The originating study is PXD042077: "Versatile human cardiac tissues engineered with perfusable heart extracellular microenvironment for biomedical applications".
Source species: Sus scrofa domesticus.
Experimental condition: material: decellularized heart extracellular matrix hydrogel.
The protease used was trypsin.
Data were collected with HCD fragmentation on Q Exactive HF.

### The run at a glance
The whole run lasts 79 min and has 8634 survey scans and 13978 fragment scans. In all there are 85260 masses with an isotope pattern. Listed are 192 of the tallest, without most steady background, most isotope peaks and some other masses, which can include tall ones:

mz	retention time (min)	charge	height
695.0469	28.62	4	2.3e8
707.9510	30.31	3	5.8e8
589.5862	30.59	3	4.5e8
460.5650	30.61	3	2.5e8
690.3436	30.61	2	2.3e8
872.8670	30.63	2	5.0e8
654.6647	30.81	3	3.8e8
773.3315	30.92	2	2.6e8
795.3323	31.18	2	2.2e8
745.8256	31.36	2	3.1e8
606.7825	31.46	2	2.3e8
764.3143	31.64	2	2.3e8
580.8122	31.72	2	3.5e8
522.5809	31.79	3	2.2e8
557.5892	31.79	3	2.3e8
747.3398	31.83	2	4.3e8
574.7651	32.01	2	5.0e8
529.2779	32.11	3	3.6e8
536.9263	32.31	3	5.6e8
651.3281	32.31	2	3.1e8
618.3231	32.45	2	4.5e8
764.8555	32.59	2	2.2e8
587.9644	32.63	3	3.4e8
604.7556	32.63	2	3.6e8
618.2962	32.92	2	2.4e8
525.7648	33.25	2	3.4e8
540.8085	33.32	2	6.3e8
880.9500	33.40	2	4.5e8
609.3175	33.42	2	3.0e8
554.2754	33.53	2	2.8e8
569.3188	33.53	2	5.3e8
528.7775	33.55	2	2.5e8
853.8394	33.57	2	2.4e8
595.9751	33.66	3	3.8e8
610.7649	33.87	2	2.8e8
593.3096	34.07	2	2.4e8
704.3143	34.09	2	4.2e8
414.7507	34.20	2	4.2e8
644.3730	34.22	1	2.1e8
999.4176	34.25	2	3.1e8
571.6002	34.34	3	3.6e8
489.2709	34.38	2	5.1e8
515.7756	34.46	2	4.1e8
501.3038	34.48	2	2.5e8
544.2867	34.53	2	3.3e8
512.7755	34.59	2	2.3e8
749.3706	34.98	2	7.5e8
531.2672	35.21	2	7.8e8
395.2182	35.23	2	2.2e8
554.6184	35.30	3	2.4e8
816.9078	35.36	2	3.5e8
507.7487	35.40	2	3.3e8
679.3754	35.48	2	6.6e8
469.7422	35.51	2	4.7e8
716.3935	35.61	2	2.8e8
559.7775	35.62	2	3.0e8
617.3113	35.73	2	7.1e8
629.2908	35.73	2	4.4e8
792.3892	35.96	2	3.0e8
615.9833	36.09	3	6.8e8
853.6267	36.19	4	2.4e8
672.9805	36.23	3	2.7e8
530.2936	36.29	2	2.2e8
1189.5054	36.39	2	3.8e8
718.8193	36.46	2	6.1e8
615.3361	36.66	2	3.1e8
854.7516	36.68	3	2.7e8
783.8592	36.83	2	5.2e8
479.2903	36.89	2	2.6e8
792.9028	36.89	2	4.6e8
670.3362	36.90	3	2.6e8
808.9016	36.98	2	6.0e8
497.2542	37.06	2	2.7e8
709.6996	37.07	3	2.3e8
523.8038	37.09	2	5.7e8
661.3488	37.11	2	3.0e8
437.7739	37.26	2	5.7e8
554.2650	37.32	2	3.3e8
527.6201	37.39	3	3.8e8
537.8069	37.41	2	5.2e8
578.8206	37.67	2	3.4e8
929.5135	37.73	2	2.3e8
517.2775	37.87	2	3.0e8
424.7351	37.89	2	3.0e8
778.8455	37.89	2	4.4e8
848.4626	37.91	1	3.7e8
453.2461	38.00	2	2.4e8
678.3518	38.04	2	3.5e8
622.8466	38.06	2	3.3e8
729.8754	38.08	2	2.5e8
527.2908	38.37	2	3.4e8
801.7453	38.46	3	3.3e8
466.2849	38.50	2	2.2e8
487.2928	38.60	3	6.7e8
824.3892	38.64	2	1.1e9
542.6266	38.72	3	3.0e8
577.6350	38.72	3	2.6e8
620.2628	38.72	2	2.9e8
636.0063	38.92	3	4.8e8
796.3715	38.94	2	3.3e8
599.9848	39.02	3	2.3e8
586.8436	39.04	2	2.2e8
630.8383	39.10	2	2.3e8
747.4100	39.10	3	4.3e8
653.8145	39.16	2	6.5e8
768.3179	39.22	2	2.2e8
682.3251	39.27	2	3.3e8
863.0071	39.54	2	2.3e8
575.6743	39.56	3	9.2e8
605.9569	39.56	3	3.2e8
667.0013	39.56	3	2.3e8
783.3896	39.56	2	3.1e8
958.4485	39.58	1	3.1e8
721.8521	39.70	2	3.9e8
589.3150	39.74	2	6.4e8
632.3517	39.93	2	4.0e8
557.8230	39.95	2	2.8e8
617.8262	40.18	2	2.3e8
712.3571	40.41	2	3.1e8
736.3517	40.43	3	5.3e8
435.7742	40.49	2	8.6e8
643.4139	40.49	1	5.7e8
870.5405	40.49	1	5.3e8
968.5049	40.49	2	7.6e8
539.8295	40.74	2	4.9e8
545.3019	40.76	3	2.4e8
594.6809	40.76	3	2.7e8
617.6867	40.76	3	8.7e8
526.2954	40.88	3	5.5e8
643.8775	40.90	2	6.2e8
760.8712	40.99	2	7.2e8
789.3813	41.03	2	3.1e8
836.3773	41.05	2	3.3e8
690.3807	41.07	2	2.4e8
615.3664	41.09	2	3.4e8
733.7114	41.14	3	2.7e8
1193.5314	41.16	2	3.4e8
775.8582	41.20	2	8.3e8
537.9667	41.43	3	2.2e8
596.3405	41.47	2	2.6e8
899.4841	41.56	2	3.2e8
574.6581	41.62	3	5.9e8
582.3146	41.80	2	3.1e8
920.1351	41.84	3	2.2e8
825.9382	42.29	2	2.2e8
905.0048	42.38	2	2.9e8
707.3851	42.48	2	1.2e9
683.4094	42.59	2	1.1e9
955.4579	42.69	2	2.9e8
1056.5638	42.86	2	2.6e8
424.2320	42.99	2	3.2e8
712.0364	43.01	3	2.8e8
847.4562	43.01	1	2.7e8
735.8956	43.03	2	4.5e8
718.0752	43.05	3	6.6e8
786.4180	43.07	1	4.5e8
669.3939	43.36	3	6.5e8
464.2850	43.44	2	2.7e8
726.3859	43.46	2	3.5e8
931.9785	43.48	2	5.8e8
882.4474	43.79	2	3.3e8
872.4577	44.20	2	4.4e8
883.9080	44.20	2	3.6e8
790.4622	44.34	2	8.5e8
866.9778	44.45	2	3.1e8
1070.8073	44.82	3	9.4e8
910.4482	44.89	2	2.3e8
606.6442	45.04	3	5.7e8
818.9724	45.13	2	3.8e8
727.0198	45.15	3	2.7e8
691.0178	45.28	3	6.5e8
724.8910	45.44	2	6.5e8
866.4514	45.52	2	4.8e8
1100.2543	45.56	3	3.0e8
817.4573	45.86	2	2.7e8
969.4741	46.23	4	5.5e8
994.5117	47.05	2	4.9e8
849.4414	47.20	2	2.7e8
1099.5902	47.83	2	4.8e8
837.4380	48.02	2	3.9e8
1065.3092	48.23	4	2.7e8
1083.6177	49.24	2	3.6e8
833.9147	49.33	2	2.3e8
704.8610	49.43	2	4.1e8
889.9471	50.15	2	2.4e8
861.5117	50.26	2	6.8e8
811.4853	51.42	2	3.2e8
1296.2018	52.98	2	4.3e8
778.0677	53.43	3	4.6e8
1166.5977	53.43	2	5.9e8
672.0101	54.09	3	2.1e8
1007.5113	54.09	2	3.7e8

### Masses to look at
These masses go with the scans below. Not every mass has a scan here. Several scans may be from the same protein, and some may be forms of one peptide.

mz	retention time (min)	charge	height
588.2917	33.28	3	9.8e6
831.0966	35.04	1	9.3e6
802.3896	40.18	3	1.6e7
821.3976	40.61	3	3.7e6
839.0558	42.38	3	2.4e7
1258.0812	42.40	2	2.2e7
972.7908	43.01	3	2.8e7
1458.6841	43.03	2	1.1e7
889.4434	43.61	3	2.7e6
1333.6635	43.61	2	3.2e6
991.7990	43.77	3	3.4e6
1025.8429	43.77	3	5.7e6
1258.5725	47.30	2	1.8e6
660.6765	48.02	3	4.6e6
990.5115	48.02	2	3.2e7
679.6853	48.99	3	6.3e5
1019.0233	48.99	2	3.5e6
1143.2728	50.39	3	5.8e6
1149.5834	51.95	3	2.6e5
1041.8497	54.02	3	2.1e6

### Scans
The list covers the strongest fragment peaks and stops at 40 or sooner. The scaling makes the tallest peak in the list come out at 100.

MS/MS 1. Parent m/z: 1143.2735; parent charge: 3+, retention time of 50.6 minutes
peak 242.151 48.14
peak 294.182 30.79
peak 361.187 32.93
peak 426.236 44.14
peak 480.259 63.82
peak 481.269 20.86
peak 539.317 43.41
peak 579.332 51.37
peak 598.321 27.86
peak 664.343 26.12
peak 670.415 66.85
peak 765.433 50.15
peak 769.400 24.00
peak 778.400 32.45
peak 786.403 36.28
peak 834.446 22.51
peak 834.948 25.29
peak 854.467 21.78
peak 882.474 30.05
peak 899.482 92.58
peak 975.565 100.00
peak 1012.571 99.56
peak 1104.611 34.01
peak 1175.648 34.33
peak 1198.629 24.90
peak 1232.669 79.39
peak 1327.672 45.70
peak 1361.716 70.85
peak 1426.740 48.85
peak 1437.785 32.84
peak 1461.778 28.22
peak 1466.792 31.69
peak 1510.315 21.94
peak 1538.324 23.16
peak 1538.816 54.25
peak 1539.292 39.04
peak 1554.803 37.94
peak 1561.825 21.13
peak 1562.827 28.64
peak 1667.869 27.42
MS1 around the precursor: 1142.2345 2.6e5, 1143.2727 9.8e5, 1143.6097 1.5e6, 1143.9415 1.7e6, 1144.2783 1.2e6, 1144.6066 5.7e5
Best candidate: (cam)-KPSDISTIIGEEVQLQATVEGAEPISVVWFK (prob. 0.30) or K(cam)PSDISTIIGEEVQLQATVEGAEPISVVWFK (prob. 0.15) or KPSD(cam)ISTIIGEEVQLQATVEGAEPISVVWFK (prob. 0.05) or something unlisted (prob. 0.50)
Ions assigned for the first candidate: 242.151 (int. QL), 294.182 (y2), 480.259 (y3), 579.332 (y4), 598.321 (b5), 664.343 (b12^2), 765.433 (y6), 769.400 (b14-NH3^2), 786.403 (b7), 834.446 (b15^2), 834.948 (b15^2 13C), 882.474 (b8-NH3), 899.482 (b8), 975.565 (y8), 1012.571 (b9), 1104.611 (y9), 1175.648 (y10), 1198.629 (b11), 1232.669 (y11), 1327.672 (b12), 1361.716 (y12), 1426.740 (b13), 1554.803 (b14), 1561.825 (y14), 1562.827 (y14 13C), 1667.869 (b15)

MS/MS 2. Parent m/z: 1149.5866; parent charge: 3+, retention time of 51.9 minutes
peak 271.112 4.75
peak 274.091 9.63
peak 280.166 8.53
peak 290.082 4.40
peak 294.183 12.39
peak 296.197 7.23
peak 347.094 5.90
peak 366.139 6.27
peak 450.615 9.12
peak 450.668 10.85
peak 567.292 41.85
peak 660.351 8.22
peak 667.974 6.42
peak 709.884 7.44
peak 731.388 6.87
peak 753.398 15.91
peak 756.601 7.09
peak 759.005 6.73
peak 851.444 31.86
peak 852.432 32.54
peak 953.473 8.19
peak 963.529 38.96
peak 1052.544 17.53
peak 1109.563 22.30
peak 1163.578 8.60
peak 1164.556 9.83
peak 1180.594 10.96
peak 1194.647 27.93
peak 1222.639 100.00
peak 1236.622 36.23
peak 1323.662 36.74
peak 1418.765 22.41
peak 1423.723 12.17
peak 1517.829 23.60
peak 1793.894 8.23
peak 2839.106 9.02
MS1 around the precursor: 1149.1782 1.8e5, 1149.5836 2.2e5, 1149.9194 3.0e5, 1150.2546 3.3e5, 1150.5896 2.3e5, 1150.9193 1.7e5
Best candidate: (pyro)-QLRDVQETVGLPVVFEC(cam)AVSGSEPISVSWFK (prob. 0.90)
Ions assigned: 290.082 (int. EC(cam)), 294.183 (y2), 296.197 (int. PVV), 567.292 (y4), 660.351 (b12^2), 709.884 (b13^2), 753.398 (y6), 852.432 (b7), 953.473 (b8), 963.529 (y8), 1052.544 (b9), 1109.563 (b10), 1194.647 (a11), 1222.639 (b11), 1236.622 (y11), 1323.662 (y12), 1418.765 (b13), 1517.829 (b14)

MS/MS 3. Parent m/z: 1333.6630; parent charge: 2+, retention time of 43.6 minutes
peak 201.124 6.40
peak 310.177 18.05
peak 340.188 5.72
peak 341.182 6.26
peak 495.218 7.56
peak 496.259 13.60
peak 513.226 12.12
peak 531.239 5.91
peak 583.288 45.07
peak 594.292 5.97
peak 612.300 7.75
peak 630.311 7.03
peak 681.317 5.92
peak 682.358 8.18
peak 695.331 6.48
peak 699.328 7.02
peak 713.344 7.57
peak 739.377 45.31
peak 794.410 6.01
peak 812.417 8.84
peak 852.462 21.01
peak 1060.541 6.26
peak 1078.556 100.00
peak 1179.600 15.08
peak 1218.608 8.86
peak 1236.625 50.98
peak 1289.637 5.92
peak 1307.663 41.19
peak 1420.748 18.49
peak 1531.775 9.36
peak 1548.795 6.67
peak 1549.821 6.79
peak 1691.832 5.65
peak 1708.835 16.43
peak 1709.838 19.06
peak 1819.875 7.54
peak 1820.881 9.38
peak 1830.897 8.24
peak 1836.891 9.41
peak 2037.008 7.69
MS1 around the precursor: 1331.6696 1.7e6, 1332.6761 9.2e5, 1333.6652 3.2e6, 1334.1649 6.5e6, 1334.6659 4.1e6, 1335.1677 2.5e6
Best candidate: VTVGDSASLQC(cam)QLAGTPEIGVSWYK (prob. 0.99)
Ions assigned: 201.124 (b2), 310.177 (y2), 340.188 (int. PEI), 496.259 (y3), 583.288 (y4), 612.300 (b7-H2O), 630.311 (b7), 682.358 (y5), 699.328 (b8-H2O), 739.377 (y6), 812.417 (b9-H2O), 852.462 (y7), 1060.541 (y9-H2O), 1078.556 (y9), 1179.600 (y10), 1218.608 (y11-H2O), 1236.625 (y11), 1307.663 (y12), 1420.748 (y13), 1531.775 (y14-NH3), 1548.795 (y14), 1708.835 (y15), 1709.838 (y15 13C), 1819.875 (y16-NH3), 1820.881 (y16-NH3 13C), 1836.891 (y16), 2037.008 (y18)

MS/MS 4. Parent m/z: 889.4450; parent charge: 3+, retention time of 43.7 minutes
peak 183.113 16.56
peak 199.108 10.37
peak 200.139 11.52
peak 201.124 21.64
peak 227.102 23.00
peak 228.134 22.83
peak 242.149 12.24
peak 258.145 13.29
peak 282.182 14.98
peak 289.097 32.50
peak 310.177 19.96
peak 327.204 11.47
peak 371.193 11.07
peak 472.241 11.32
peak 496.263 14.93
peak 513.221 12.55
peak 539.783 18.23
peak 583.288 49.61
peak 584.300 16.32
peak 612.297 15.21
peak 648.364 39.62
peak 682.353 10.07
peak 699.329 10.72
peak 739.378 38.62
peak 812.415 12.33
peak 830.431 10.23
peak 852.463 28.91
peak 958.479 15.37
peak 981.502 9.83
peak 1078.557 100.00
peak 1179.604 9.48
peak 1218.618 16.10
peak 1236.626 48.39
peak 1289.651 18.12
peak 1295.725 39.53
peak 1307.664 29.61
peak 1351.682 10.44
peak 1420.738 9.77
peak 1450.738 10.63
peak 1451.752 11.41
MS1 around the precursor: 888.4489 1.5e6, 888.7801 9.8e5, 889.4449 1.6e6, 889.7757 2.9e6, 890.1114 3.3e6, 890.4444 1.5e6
Same neutral mass as scan 3, at another charge and at about the same time. Recurring here: that scan's y5, y6, y7, y9, y10, y11, y12 and y13.
Best candidate: VTVGDSASLQC(cam)QLAGTPEIGVSWYK (prob. 0.99)
Ions assigned: 183.113 (b2-H2O), 199.108 (int. TP), 201.124 (b2), 227.102 (int. PE), 242.149 (int. LQ), 258.145 (int. TVG), 282.182 (b3-H2O), 289.097 (int. QC(cam)), 310.177 (y2), 472.241 (b5), 539.783 (y9^2), 583.288 (y4), 612.297 (b7-H2O), 682.353 (y5), 699.329 (b8-H2O), 739.378 (y6), 812.415 (b9-H2O), 830.431 (b9), 852.463 (y7), 958.479 (b10), 981.502 (y8), 1078.557 (y9), 1179.604 (y10), 1218.618 (y11-H2O), 1236.626 (y11), 1289.651 (y12-H2O), 1307.664 (y12), 1420.738 (y13)

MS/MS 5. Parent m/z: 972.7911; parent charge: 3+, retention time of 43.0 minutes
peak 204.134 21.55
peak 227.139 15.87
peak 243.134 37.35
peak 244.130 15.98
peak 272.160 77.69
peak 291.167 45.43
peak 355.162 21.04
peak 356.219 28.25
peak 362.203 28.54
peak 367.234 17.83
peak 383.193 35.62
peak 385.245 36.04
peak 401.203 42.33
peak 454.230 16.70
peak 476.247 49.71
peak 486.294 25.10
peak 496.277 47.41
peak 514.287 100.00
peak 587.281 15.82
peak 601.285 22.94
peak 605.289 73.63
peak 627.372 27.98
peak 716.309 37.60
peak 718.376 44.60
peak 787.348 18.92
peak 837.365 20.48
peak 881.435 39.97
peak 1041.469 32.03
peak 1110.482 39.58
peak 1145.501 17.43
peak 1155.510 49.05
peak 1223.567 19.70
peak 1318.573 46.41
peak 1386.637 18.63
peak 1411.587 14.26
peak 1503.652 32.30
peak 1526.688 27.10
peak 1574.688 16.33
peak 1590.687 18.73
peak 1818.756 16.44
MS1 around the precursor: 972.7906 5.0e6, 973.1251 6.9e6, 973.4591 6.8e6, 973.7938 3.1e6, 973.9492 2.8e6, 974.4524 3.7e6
Best candidate: SAILEIPSSTVEDAGQYNC(cam)YIENASGK (prob. 0.99)
Ions assigned: 204.134 (y2), 243.134 (int. LE), 272.160 (b3), 291.167 (y3), 356.219 (int. ILE), 362.203 (y4), 367.234 (b4-H2O), 385.245 (b4), 476.247 (y5), 486.294 (a5), 496.277 (b5-H2O), 514.287 (b5), 587.281 (y6-H2O), 601.285 (int. PSSTVE), 605.289 (y6), 627.372 (b6), 718.376 (y7), 881.435 (y8), 1041.469 (y9), 1145.501 (y21^2), 1155.510 (y10), 1318.573 (y11), 1503.652 (y13), 1574.688 (y14), 1818.756 (y16)

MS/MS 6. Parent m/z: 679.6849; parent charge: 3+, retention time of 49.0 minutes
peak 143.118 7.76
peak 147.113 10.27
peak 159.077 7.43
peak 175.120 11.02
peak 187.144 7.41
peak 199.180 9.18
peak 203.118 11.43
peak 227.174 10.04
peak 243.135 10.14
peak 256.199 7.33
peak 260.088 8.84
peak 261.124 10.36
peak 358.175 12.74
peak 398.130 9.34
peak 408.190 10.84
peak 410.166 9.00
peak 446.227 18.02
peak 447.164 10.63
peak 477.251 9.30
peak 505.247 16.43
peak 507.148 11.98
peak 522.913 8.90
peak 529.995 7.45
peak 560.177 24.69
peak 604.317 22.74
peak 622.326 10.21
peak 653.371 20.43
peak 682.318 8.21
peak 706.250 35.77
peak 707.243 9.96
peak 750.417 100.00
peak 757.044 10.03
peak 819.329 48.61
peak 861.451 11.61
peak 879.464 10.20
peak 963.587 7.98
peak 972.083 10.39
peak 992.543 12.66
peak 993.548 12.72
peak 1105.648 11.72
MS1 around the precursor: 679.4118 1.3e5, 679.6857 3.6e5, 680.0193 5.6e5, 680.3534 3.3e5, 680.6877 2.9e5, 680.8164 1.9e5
Best candidate: (cam)-DSC(cam)SAQILILEPPYFVK (prob. 0.75) or something unlisted (prob. 0.25)
Ions assigned: 147.113 (y1), 159.077 (int. SA), 199.180 (int. IL-CO), 227.174 (int. IL), 243.135 (int. LE), 260.088 (b2), 261.124 (int. PY), 358.175 (int. PPY), 408.190 (int. PYF), 447.164 (int. C(cam)SAQ), 505.247 (int. PPYF), 507.148 (b4), 560.177 (b5-H2O), 604.317 (int. PPYFV), 653.371 (y5), 706.250 (b6), 750.417 (y6), 819.329 (b7), 861.451 (y7-H2O), 879.464 (y7), 992.543 (y8), 993.548 (y8 13C), 1105.648 (y9)

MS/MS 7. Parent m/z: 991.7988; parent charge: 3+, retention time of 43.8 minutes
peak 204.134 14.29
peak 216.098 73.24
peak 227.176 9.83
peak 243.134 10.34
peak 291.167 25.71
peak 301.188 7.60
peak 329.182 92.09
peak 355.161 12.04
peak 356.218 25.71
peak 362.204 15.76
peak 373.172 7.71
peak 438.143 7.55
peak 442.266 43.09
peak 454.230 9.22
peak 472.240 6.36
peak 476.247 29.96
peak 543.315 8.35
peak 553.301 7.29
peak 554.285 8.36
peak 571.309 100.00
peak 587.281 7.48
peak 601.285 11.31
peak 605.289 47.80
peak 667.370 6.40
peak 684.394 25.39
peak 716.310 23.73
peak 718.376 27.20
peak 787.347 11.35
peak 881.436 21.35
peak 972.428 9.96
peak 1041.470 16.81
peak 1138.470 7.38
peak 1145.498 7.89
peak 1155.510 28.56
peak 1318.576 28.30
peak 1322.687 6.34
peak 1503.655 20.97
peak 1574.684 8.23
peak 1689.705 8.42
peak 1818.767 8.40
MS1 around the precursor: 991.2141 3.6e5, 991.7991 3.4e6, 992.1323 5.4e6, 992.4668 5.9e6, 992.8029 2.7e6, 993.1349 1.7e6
Against scan 5, this peptide measures about 57.02 Da heavier. The peaks in common include that scan's y8, y9, y10, y11, y13, y14, y16 and y21^2. Moved by the same mass: scan 5's b3 to 329.182, b4 to 442.266, b5 to 571.309, b6 to 684.394.
Best candidate: (cam)-SAILEIPSSTVEDAGQYNC(cam)YIENASGK (prob. 0.70) or something unlisted (prob. 0.30)
Ions assigned: 204.134 (y2), 216.098 (b2), 227.176 (int. IL), 243.134 (int. LE), 291.167 (y3), 301.188 (a3), 329.182 (b3), 356.218 (int. ILE), 362.204 (y4), 373.172 (int. PSST), 438.143 (int. YNC(cam)), 442.266 (b4), 472.240 (int. PSSTV), 476.247 (y5), 543.315 (a5), 553.301 (b5-H2O), 571.309 (b5), 587.281 (y6-H2O), 601.285 (int. PSSTVE), 605.289 (y6), 684.394 (b6), 718.376 (y7), 881.436 (y8), 1041.470 (y9), 1145.498 (y21^2), 1155.510 (y10), 1318.576 (y11), 1503.655 (y13), 1574.684 (y14), 1689.705 (y15), 1818.767 (y16)

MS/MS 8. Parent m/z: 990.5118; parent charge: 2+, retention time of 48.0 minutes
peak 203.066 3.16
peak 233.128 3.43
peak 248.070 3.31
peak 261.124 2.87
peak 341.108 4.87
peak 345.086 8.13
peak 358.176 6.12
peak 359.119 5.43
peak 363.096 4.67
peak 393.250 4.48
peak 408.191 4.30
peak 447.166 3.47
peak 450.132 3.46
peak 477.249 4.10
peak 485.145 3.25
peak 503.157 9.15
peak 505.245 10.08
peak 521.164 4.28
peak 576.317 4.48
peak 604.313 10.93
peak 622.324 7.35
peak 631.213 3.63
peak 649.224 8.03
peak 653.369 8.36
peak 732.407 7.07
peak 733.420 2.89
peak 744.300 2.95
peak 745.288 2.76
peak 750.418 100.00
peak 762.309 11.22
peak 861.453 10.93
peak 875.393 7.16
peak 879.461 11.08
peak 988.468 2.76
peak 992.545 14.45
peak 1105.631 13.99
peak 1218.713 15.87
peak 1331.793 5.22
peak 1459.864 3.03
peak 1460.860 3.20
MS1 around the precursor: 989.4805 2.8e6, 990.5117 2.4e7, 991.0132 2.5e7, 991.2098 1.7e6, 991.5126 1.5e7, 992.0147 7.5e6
Best candidate: DSC(cam)SAQILILEPPYFVK (prob. 0.99)
Ions assigned: 203.066 (b2), 233.128 (int. PY-CO), 248.070 (int. SC(cam)), 261.124 (int. PY), 345.086 (b3-H2O), 358.176 (int. PPY), 363.096 (b3), 393.250 (y3), 408.191 (int. PYF), 447.166 (int. C(cam)SAQ), 450.132 (b4), 503.157 (b5-H2O), 505.245 (int. PPYF), 521.164 (b5), 604.313 (int. PPYFV), 631.213 (b6-H2O), 649.224 (b6), 653.369 (y5), 744.300 (b7-H2O), 745.288 (b7-NH3), 750.418 (y6), 762.309 (b7), 861.453 (y7-H2O), 875.393 (b8), 879.461 (y7), 988.468 (b9), 992.545 (y8), 1105.631 (y9), 1218.713 (y10), 1331.793 (y11), 1459.864 (y12), 1460.860 (y12 13C)

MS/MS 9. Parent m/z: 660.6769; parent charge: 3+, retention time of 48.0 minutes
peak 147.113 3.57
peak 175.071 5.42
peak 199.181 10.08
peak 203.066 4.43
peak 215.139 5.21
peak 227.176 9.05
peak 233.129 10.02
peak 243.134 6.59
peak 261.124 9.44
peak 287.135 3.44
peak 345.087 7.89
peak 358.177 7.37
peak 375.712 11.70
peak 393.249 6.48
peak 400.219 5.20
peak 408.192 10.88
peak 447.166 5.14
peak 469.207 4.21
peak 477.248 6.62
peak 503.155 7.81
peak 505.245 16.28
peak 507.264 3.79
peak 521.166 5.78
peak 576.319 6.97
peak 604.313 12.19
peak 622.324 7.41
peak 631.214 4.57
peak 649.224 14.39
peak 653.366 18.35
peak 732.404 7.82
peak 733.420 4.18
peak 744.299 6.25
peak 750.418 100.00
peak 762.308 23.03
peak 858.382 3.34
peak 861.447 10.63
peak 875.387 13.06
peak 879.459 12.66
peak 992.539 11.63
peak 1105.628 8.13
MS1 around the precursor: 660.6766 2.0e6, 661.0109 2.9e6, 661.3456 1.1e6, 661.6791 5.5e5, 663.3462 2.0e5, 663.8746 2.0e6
The same neutral mass as scan 8, at another charge and at about the same time. Recurring here: scan 8's b7, b8, y3, y5, y6, y7, y8 and y9.
Best candidate: DSC(cam)SAQILILEPPYFVK (prob. 0.99)
Ions assigned: 147.113 (y1), 175.071 (a2), 199.181 (int. IL-CO), 203.066 (b2), 215.139 (int. LE-CO), 227.176 (int. IL), 233.129 (int. PY-CO), 243.134 (int. LE), 261.124 (int. PY), 287.135 (int. SAQ), 345.087 (b3-H2O), 358.177 (int. PPY), 375.712 (y6^2), 393.249 (y3), 400.219 (int. SAQI), 408.192 (int. PYF), 447.166 (int. C(cam)SAQ), 503.155 (b5-H2O), 505.245 (int. PPYF), 521.166 (b5), 604.313 (int. PPYFV), 631.214 (b6-H2O), 649.224 (b6), 653.366 (y5), 744.299 (b7-H2O), 750.418 (y6), 762.308 (b7), 861.447 (y7-H2O), 875.387 (b8), 879.459 (y7), 992.539 (y8), 1105.628 (y9)

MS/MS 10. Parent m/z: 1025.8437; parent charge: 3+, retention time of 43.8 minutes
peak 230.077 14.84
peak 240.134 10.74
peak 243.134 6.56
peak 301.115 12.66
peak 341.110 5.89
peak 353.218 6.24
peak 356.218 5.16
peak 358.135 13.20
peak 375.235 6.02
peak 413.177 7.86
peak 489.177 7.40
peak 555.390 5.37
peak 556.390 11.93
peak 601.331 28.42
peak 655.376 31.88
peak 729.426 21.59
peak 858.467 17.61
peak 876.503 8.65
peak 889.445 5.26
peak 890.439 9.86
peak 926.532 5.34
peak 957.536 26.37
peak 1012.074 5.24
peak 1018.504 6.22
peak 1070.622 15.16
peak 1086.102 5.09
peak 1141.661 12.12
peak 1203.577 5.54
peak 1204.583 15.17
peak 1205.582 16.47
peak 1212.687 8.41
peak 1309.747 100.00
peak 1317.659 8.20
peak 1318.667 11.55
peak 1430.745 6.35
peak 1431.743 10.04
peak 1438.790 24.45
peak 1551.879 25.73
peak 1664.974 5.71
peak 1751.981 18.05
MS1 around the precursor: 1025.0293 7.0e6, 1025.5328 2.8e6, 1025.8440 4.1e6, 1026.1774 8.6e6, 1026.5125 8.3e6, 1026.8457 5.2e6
Best candidate: NDAGMQEC(cam)FATVSILEPAAIVEKPESIR (prob. 0.99)
Ions assigned: 230.077 (b2), 240.134 (int. PAA), 243.134 (int. LE), 301.115 (b3), 341.110 (b4-NH3), 353.218 (int. PAAI), 356.218 (int. ILE), 358.135 (b4), 375.235 (y3), 489.177 (b5), 601.331 (y5), 655.376 (y12^2), 729.426 (y6), 858.467 (y7), 876.503 (y16^2), 957.536 (y8), 1012.074 (y19^2), 1070.622 (y9), 1141.661 (y10), 1212.687 (y11), 1309.747 (y12), 1438.790 (y13), 1551.879 (y14), 1751.981 (y16)

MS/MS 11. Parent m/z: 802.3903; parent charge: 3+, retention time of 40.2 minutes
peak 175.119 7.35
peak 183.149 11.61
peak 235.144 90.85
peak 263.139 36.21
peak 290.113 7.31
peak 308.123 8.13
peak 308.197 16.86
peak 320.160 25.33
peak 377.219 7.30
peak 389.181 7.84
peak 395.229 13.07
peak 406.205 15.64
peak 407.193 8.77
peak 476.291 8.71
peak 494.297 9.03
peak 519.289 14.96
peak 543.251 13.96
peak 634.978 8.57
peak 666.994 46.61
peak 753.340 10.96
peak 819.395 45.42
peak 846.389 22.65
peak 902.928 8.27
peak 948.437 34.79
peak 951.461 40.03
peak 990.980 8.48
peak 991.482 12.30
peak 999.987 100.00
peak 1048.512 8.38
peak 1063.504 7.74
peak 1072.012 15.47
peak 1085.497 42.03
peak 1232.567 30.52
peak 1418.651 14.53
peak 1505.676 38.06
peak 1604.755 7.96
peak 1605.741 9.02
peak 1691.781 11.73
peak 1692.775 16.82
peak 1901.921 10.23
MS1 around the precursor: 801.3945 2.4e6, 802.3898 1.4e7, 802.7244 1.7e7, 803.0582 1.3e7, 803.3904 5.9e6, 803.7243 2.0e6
Best candidate: VYGSPPISVSWFHEGNEISSGR (prob. 0.99)
Ions assigned: 175.119 (y1), 235.144 (a2), 263.139 (b2), 290.113 (int. YGS-H2O), 308.123 (int. YGS), 308.197 (int. PPI), 320.160 (b3), 389.181 (b4-H2O), 395.229 (int. SPPI), 406.205 (y4), 407.193 (b4), 494.297 (int. PPISV), 519.289 (y5), 543.251 (y10^2), 753.340 (y13^2), 819.395 (y8), 846.389 (y15^2), 902.928 (y16^2), 948.437 (y9), 951.461 (y17^2), 990.980 (y18-H2O^2), 991.482 (b18-H2O^2), 999.987 (y18^2), 1063.504 (y20-NH3^2), 1072.012 (y20^2), 1085.497 (y10), 1232.567 (y11), 1418.651 (y12), 1505.676 (y13), 1604.755 (y14), 1691.781 (y15), 1692.775 (y15 13C), 1901.921 (y17)

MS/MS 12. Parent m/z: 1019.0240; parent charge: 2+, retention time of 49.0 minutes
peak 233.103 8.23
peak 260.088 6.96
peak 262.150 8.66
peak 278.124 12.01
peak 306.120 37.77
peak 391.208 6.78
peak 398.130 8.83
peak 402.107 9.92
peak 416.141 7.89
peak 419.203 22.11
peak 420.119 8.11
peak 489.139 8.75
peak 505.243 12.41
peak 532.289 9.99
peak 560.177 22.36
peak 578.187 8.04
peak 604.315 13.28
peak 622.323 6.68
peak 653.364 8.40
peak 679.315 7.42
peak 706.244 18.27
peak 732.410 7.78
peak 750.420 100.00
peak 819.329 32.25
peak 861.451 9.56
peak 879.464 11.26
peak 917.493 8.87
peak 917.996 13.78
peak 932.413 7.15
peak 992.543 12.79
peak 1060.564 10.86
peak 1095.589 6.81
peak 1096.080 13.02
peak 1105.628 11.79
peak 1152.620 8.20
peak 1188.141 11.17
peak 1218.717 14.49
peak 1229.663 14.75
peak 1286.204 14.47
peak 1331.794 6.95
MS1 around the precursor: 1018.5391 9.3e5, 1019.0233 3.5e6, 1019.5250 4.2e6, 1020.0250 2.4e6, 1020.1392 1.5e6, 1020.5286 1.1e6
Compared with scan 8, the neutral mass is about 57.02 Da heavier. Recurring here: scan 8's y5, y6, y7, y8, y9, y10 and y11. Shifted by that mass: that scan's b2 to 260.088, b3 to 420.119, b5 to 578.187, b6 to 706.244, b7 to 819.329.
Best candidate: (cam)-DSC(cam)SAQILILEPPYFVK (prob. 0.75) or something unlisted (prob. 0.25)
Ions assigned: 260.088 (b2), 402.107 (b3-H2O), 420.119 (b3), 489.139 (b4-H2O), 505.243 (int. PPYF), 560.177 (b5-H2O), 578.187 (b5), 604.315 (int. PPYFV), 653.364 (y5), 706.244 (b6), 750.420 (y6), 819.329 (b7), 861.451 (y7-H2O), 879.464 (y7), 932.413 (b8), 992.543 (y8), 1105.628 (y9), 1218.717 (y10), 1331.794 (y11)

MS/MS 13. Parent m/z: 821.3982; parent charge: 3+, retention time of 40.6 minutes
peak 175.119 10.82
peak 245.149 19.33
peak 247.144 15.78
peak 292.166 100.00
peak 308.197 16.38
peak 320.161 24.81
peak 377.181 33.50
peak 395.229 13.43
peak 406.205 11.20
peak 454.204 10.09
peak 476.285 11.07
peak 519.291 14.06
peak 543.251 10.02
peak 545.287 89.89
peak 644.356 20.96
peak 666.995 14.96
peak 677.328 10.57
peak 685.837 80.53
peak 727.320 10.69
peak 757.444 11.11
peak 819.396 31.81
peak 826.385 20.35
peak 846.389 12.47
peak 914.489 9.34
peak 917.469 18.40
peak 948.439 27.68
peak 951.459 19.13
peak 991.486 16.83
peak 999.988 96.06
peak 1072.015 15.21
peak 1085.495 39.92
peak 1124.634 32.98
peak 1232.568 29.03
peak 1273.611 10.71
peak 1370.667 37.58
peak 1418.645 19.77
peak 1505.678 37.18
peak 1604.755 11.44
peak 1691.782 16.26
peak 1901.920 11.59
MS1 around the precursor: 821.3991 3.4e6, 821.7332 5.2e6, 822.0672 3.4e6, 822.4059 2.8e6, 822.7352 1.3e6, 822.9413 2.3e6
Best candidate: none found

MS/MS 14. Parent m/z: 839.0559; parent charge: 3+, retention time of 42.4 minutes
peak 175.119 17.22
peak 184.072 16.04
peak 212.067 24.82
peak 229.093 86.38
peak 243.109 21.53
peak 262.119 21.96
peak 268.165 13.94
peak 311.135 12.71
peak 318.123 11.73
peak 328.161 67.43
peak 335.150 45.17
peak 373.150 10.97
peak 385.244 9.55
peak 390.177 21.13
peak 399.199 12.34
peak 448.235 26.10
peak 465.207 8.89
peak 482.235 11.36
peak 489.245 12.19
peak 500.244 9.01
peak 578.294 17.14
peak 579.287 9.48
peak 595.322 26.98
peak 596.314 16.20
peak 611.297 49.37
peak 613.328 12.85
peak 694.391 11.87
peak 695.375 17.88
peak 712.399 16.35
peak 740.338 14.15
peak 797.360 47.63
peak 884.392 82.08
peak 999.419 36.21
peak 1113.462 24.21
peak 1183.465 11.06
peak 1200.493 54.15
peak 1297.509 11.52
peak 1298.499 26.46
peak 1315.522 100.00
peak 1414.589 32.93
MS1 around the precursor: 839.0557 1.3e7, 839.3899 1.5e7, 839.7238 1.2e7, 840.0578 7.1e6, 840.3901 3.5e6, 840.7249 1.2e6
Best candidate: NNVATLVFNQVDSNDSGEYIC(cam)R (prob. 0.99)
Ions assigned: 175.119 (y1), 212.067 (b2-NH3), 229.093 (b2), 243.109 (int. NQ), 262.119 (int. FN), 311.135 (b3-NH3), 318.123 (y2-NH3), 328.161 (b3), 335.150 (y2), 385.244 (int. VATL), 390.177 (y6-H2O^2), 399.199 (b4), 448.235 (y3), 482.235 (b5-H2O), 489.245 (int. VFNQ), 500.244 (b5), 595.322 (b6-H2O), 611.297 (y4), 613.328 (b6), 694.391 (b7-H2O), 695.375 (b7-NH3), 712.399 (b7), 740.338 (y5), 797.360 (y6), 884.392 (y7), 999.419 (y8), 1113.462 (y9), 1183.465 (y10-NH3), 1200.493 (y10), 1297.509 (y11-H2O), 1298.499 (y11-NH3), 1315.522 (y11), 1414.589 (y12)

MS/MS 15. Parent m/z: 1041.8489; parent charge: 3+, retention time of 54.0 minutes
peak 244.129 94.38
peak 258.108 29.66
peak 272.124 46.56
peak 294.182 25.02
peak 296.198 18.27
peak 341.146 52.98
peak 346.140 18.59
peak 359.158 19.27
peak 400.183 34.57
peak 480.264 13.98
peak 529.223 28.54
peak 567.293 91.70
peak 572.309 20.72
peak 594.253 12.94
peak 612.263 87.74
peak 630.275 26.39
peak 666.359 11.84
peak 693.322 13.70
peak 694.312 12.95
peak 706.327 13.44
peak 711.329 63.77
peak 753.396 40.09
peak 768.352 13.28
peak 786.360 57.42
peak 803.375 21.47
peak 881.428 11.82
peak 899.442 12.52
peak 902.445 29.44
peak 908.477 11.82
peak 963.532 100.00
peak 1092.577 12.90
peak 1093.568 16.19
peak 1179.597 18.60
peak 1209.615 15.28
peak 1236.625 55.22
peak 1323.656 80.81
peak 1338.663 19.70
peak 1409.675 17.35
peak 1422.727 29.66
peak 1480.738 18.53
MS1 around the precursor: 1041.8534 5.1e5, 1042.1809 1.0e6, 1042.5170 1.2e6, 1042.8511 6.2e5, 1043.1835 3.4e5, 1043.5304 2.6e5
Compared with scan 2, the neutral mass is about 323.21 Da lighter. Recurring here: scan 2's y2, y4, y6, y8, y11 and y12. Moved by the same mass: scan 2's b7 to 529.223 (b4 here), b8 to 630.275 (b5 here), b10 to 786.360 (b7 here), b11 to 899.442 (b8 here).
Best candidate: (cam)-DVQETVGLPVVFEC(cam)AVSGSEPISVSWFK (prob. 0.75) or something unlisted (prob. 0.25)
Ions assigned: 244.129 (a2), 258.108 (int. QE), 272.124 (b2), 294.182 (y2), 296.198 (int. PVV), 341.146 (int. QET-H2O), 359.158 (int. QET), 400.183 (b3), 480.264 (y3), 529.223 (b4), 567.293 (y4), 572.309 (int. PVVFE), 612.263 (b5-H2O), 630.275 (b5), 666.359 (y5), 711.329 (b6-H2O), 753.396 (y6), 768.352 (b7-H2O), 786.360 (b7), 881.428 (b8-H2O), 899.442 (b8), 963.532 (y8), 1092.577 (y9), 1179.597 (y10), 1236.625 (y11), 1323.656 (y12), 1422.727 (y13)

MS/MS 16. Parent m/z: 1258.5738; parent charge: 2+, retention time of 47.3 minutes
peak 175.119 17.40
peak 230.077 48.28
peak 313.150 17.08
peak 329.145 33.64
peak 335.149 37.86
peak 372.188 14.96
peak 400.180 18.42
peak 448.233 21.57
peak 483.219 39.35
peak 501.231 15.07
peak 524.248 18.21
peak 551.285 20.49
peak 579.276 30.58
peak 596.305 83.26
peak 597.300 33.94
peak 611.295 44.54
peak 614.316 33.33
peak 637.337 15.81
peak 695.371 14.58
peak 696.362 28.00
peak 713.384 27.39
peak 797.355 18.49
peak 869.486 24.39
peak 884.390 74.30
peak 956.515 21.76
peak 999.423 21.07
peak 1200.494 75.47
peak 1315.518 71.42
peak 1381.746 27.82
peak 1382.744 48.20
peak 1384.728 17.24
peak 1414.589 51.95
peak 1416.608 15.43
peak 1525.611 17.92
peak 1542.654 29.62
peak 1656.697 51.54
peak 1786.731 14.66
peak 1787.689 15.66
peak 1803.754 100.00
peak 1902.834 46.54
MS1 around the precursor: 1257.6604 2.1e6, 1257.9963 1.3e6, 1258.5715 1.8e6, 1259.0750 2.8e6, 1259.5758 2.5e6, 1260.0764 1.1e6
Compared with scan 14, the neutral mass is about 0.99 Da heavier. Shared peaks include scan 14's y3, y4, y6, y7, y8, y10, y11 and y12. Shifted by that mass: scan 14's b2 to 230.077, b3 to 329.145, b4 to 400.180, b5 to 501.231, b6 to 614.316.
Best candidate: N(deam)NVATLVFNQVDSNDSGEYIC(cam)R (prob. 0.75) or NN(deam)VATLVFNQVDSNDSGEYIC(cam)R (prob. 0.20)
Ions assigned for the first candidate: 175.119 (y1), 230.077 (b2), 329.145 (b3), 335.149 (y2), 372.188 (a4), 400.180 (b4), 448.233 (y3), 483.219 (b5-H2O), 501.231 (b5), 596.305 (b6-H2O), 611.295 (y4), 614.316 (b6), 695.371 (b7-H2O), 696.362 (b7-NH3), 713.384 (b7), 797.355 (y6), 884.390 (y7), 999.423 (y8), 1200.494 (y10), 1315.518 (y11), 1414.589 (y12), 1525.611 (y13-NH3), 1542.654 (y13), 1656.697 (y14), 1786.731 (y15-NH3), 1803.754 (y15), 1902.834 (y16)

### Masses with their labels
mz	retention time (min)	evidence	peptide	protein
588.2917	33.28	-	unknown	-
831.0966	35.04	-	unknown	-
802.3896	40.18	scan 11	VYGSPPISVSWFHEGNEISSGR	Titin (A0A480SN35)
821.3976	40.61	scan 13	unknown	-
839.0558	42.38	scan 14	NNVATLVFNQVDSNDSGEYIC(cam)R	Titin (A0A480SN35)
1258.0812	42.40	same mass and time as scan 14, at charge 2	NNVATLVFNQVDSNDSGEYIC(cam)R	Titin (A0A480SN35)
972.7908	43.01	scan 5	SAILEIPSSTVEDAGQYNC(cam)YIENASGK	Titin (A0A480SN35)
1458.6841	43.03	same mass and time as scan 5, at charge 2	SAILEIPSSTVEDAGQYNC(cam)YIENASGK	Titin (A0A480SN35)
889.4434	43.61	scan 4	VTVGDSASLQC(cam)QLAGTPEIGVSWYK	Titin (A0A480SN35)
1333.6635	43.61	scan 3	VTVGDSASLQC(cam)QLAGTPEIGVSWYK	Titin (A0A480SN35)
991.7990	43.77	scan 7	(cam)-SAILEIPSSTVEDAGQYNC(cam)YIENASGK (uncertain)	Titin (A0A480SN35), if the peptide is right
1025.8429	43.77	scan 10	NDAGMQEC(cam)FATVSILEPAAIVEKPESIR	Titin (A0A480SN35)
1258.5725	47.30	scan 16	N(deam)NVATLVFNQVDSNDSGEYIC(cam)R (site uncertain)	Titin (A0A480SN35)
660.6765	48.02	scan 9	DSC(cam)SAQILILEPPYFVK	Titin (A0A480SN35)
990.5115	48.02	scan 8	DSC(cam)SAQILILEPPYFVK	Titin (A0A480SN35)
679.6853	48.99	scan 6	(cam)-DSC(cam)SAQILILEPPYFVK (uncertain)	Titin (A0A480SN35), if the peptide is right
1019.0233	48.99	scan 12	(cam)-DSC(cam)SAQILILEPPYFVK (uncertain)	Titin (A0A480SN35), if the peptide is right
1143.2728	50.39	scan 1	(cam)-KPSDISTIIGEEVQLQATVEGAEPISVVWFK (only a guess)	Titin (A0A480SN35), if the peptide is right
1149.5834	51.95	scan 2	(pyro)-QLRDVQETVGLPVVFEC(cam)AVSGSEPISVSWFK	Titin (A0A480SN35)
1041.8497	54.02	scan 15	(cam)-DVQETVGLPVVFEC(cam)AVSGSEPISVSWFK (uncertain)	Titin (A0A480SN35), if the peptide is right

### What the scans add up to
- Scans 2, 3, 4, 5, 8, 9, 10, 11, 14 and 16: 7 peptides of Titin (A0A480SN35). These scans cover residues 3036-3063, 3172-3193, 3389-3432, 3439-3463, 3480-3501 and 3529-3559 of its 28113 residues. Scans 1, 6, 7, 12 and 15 may belong here too.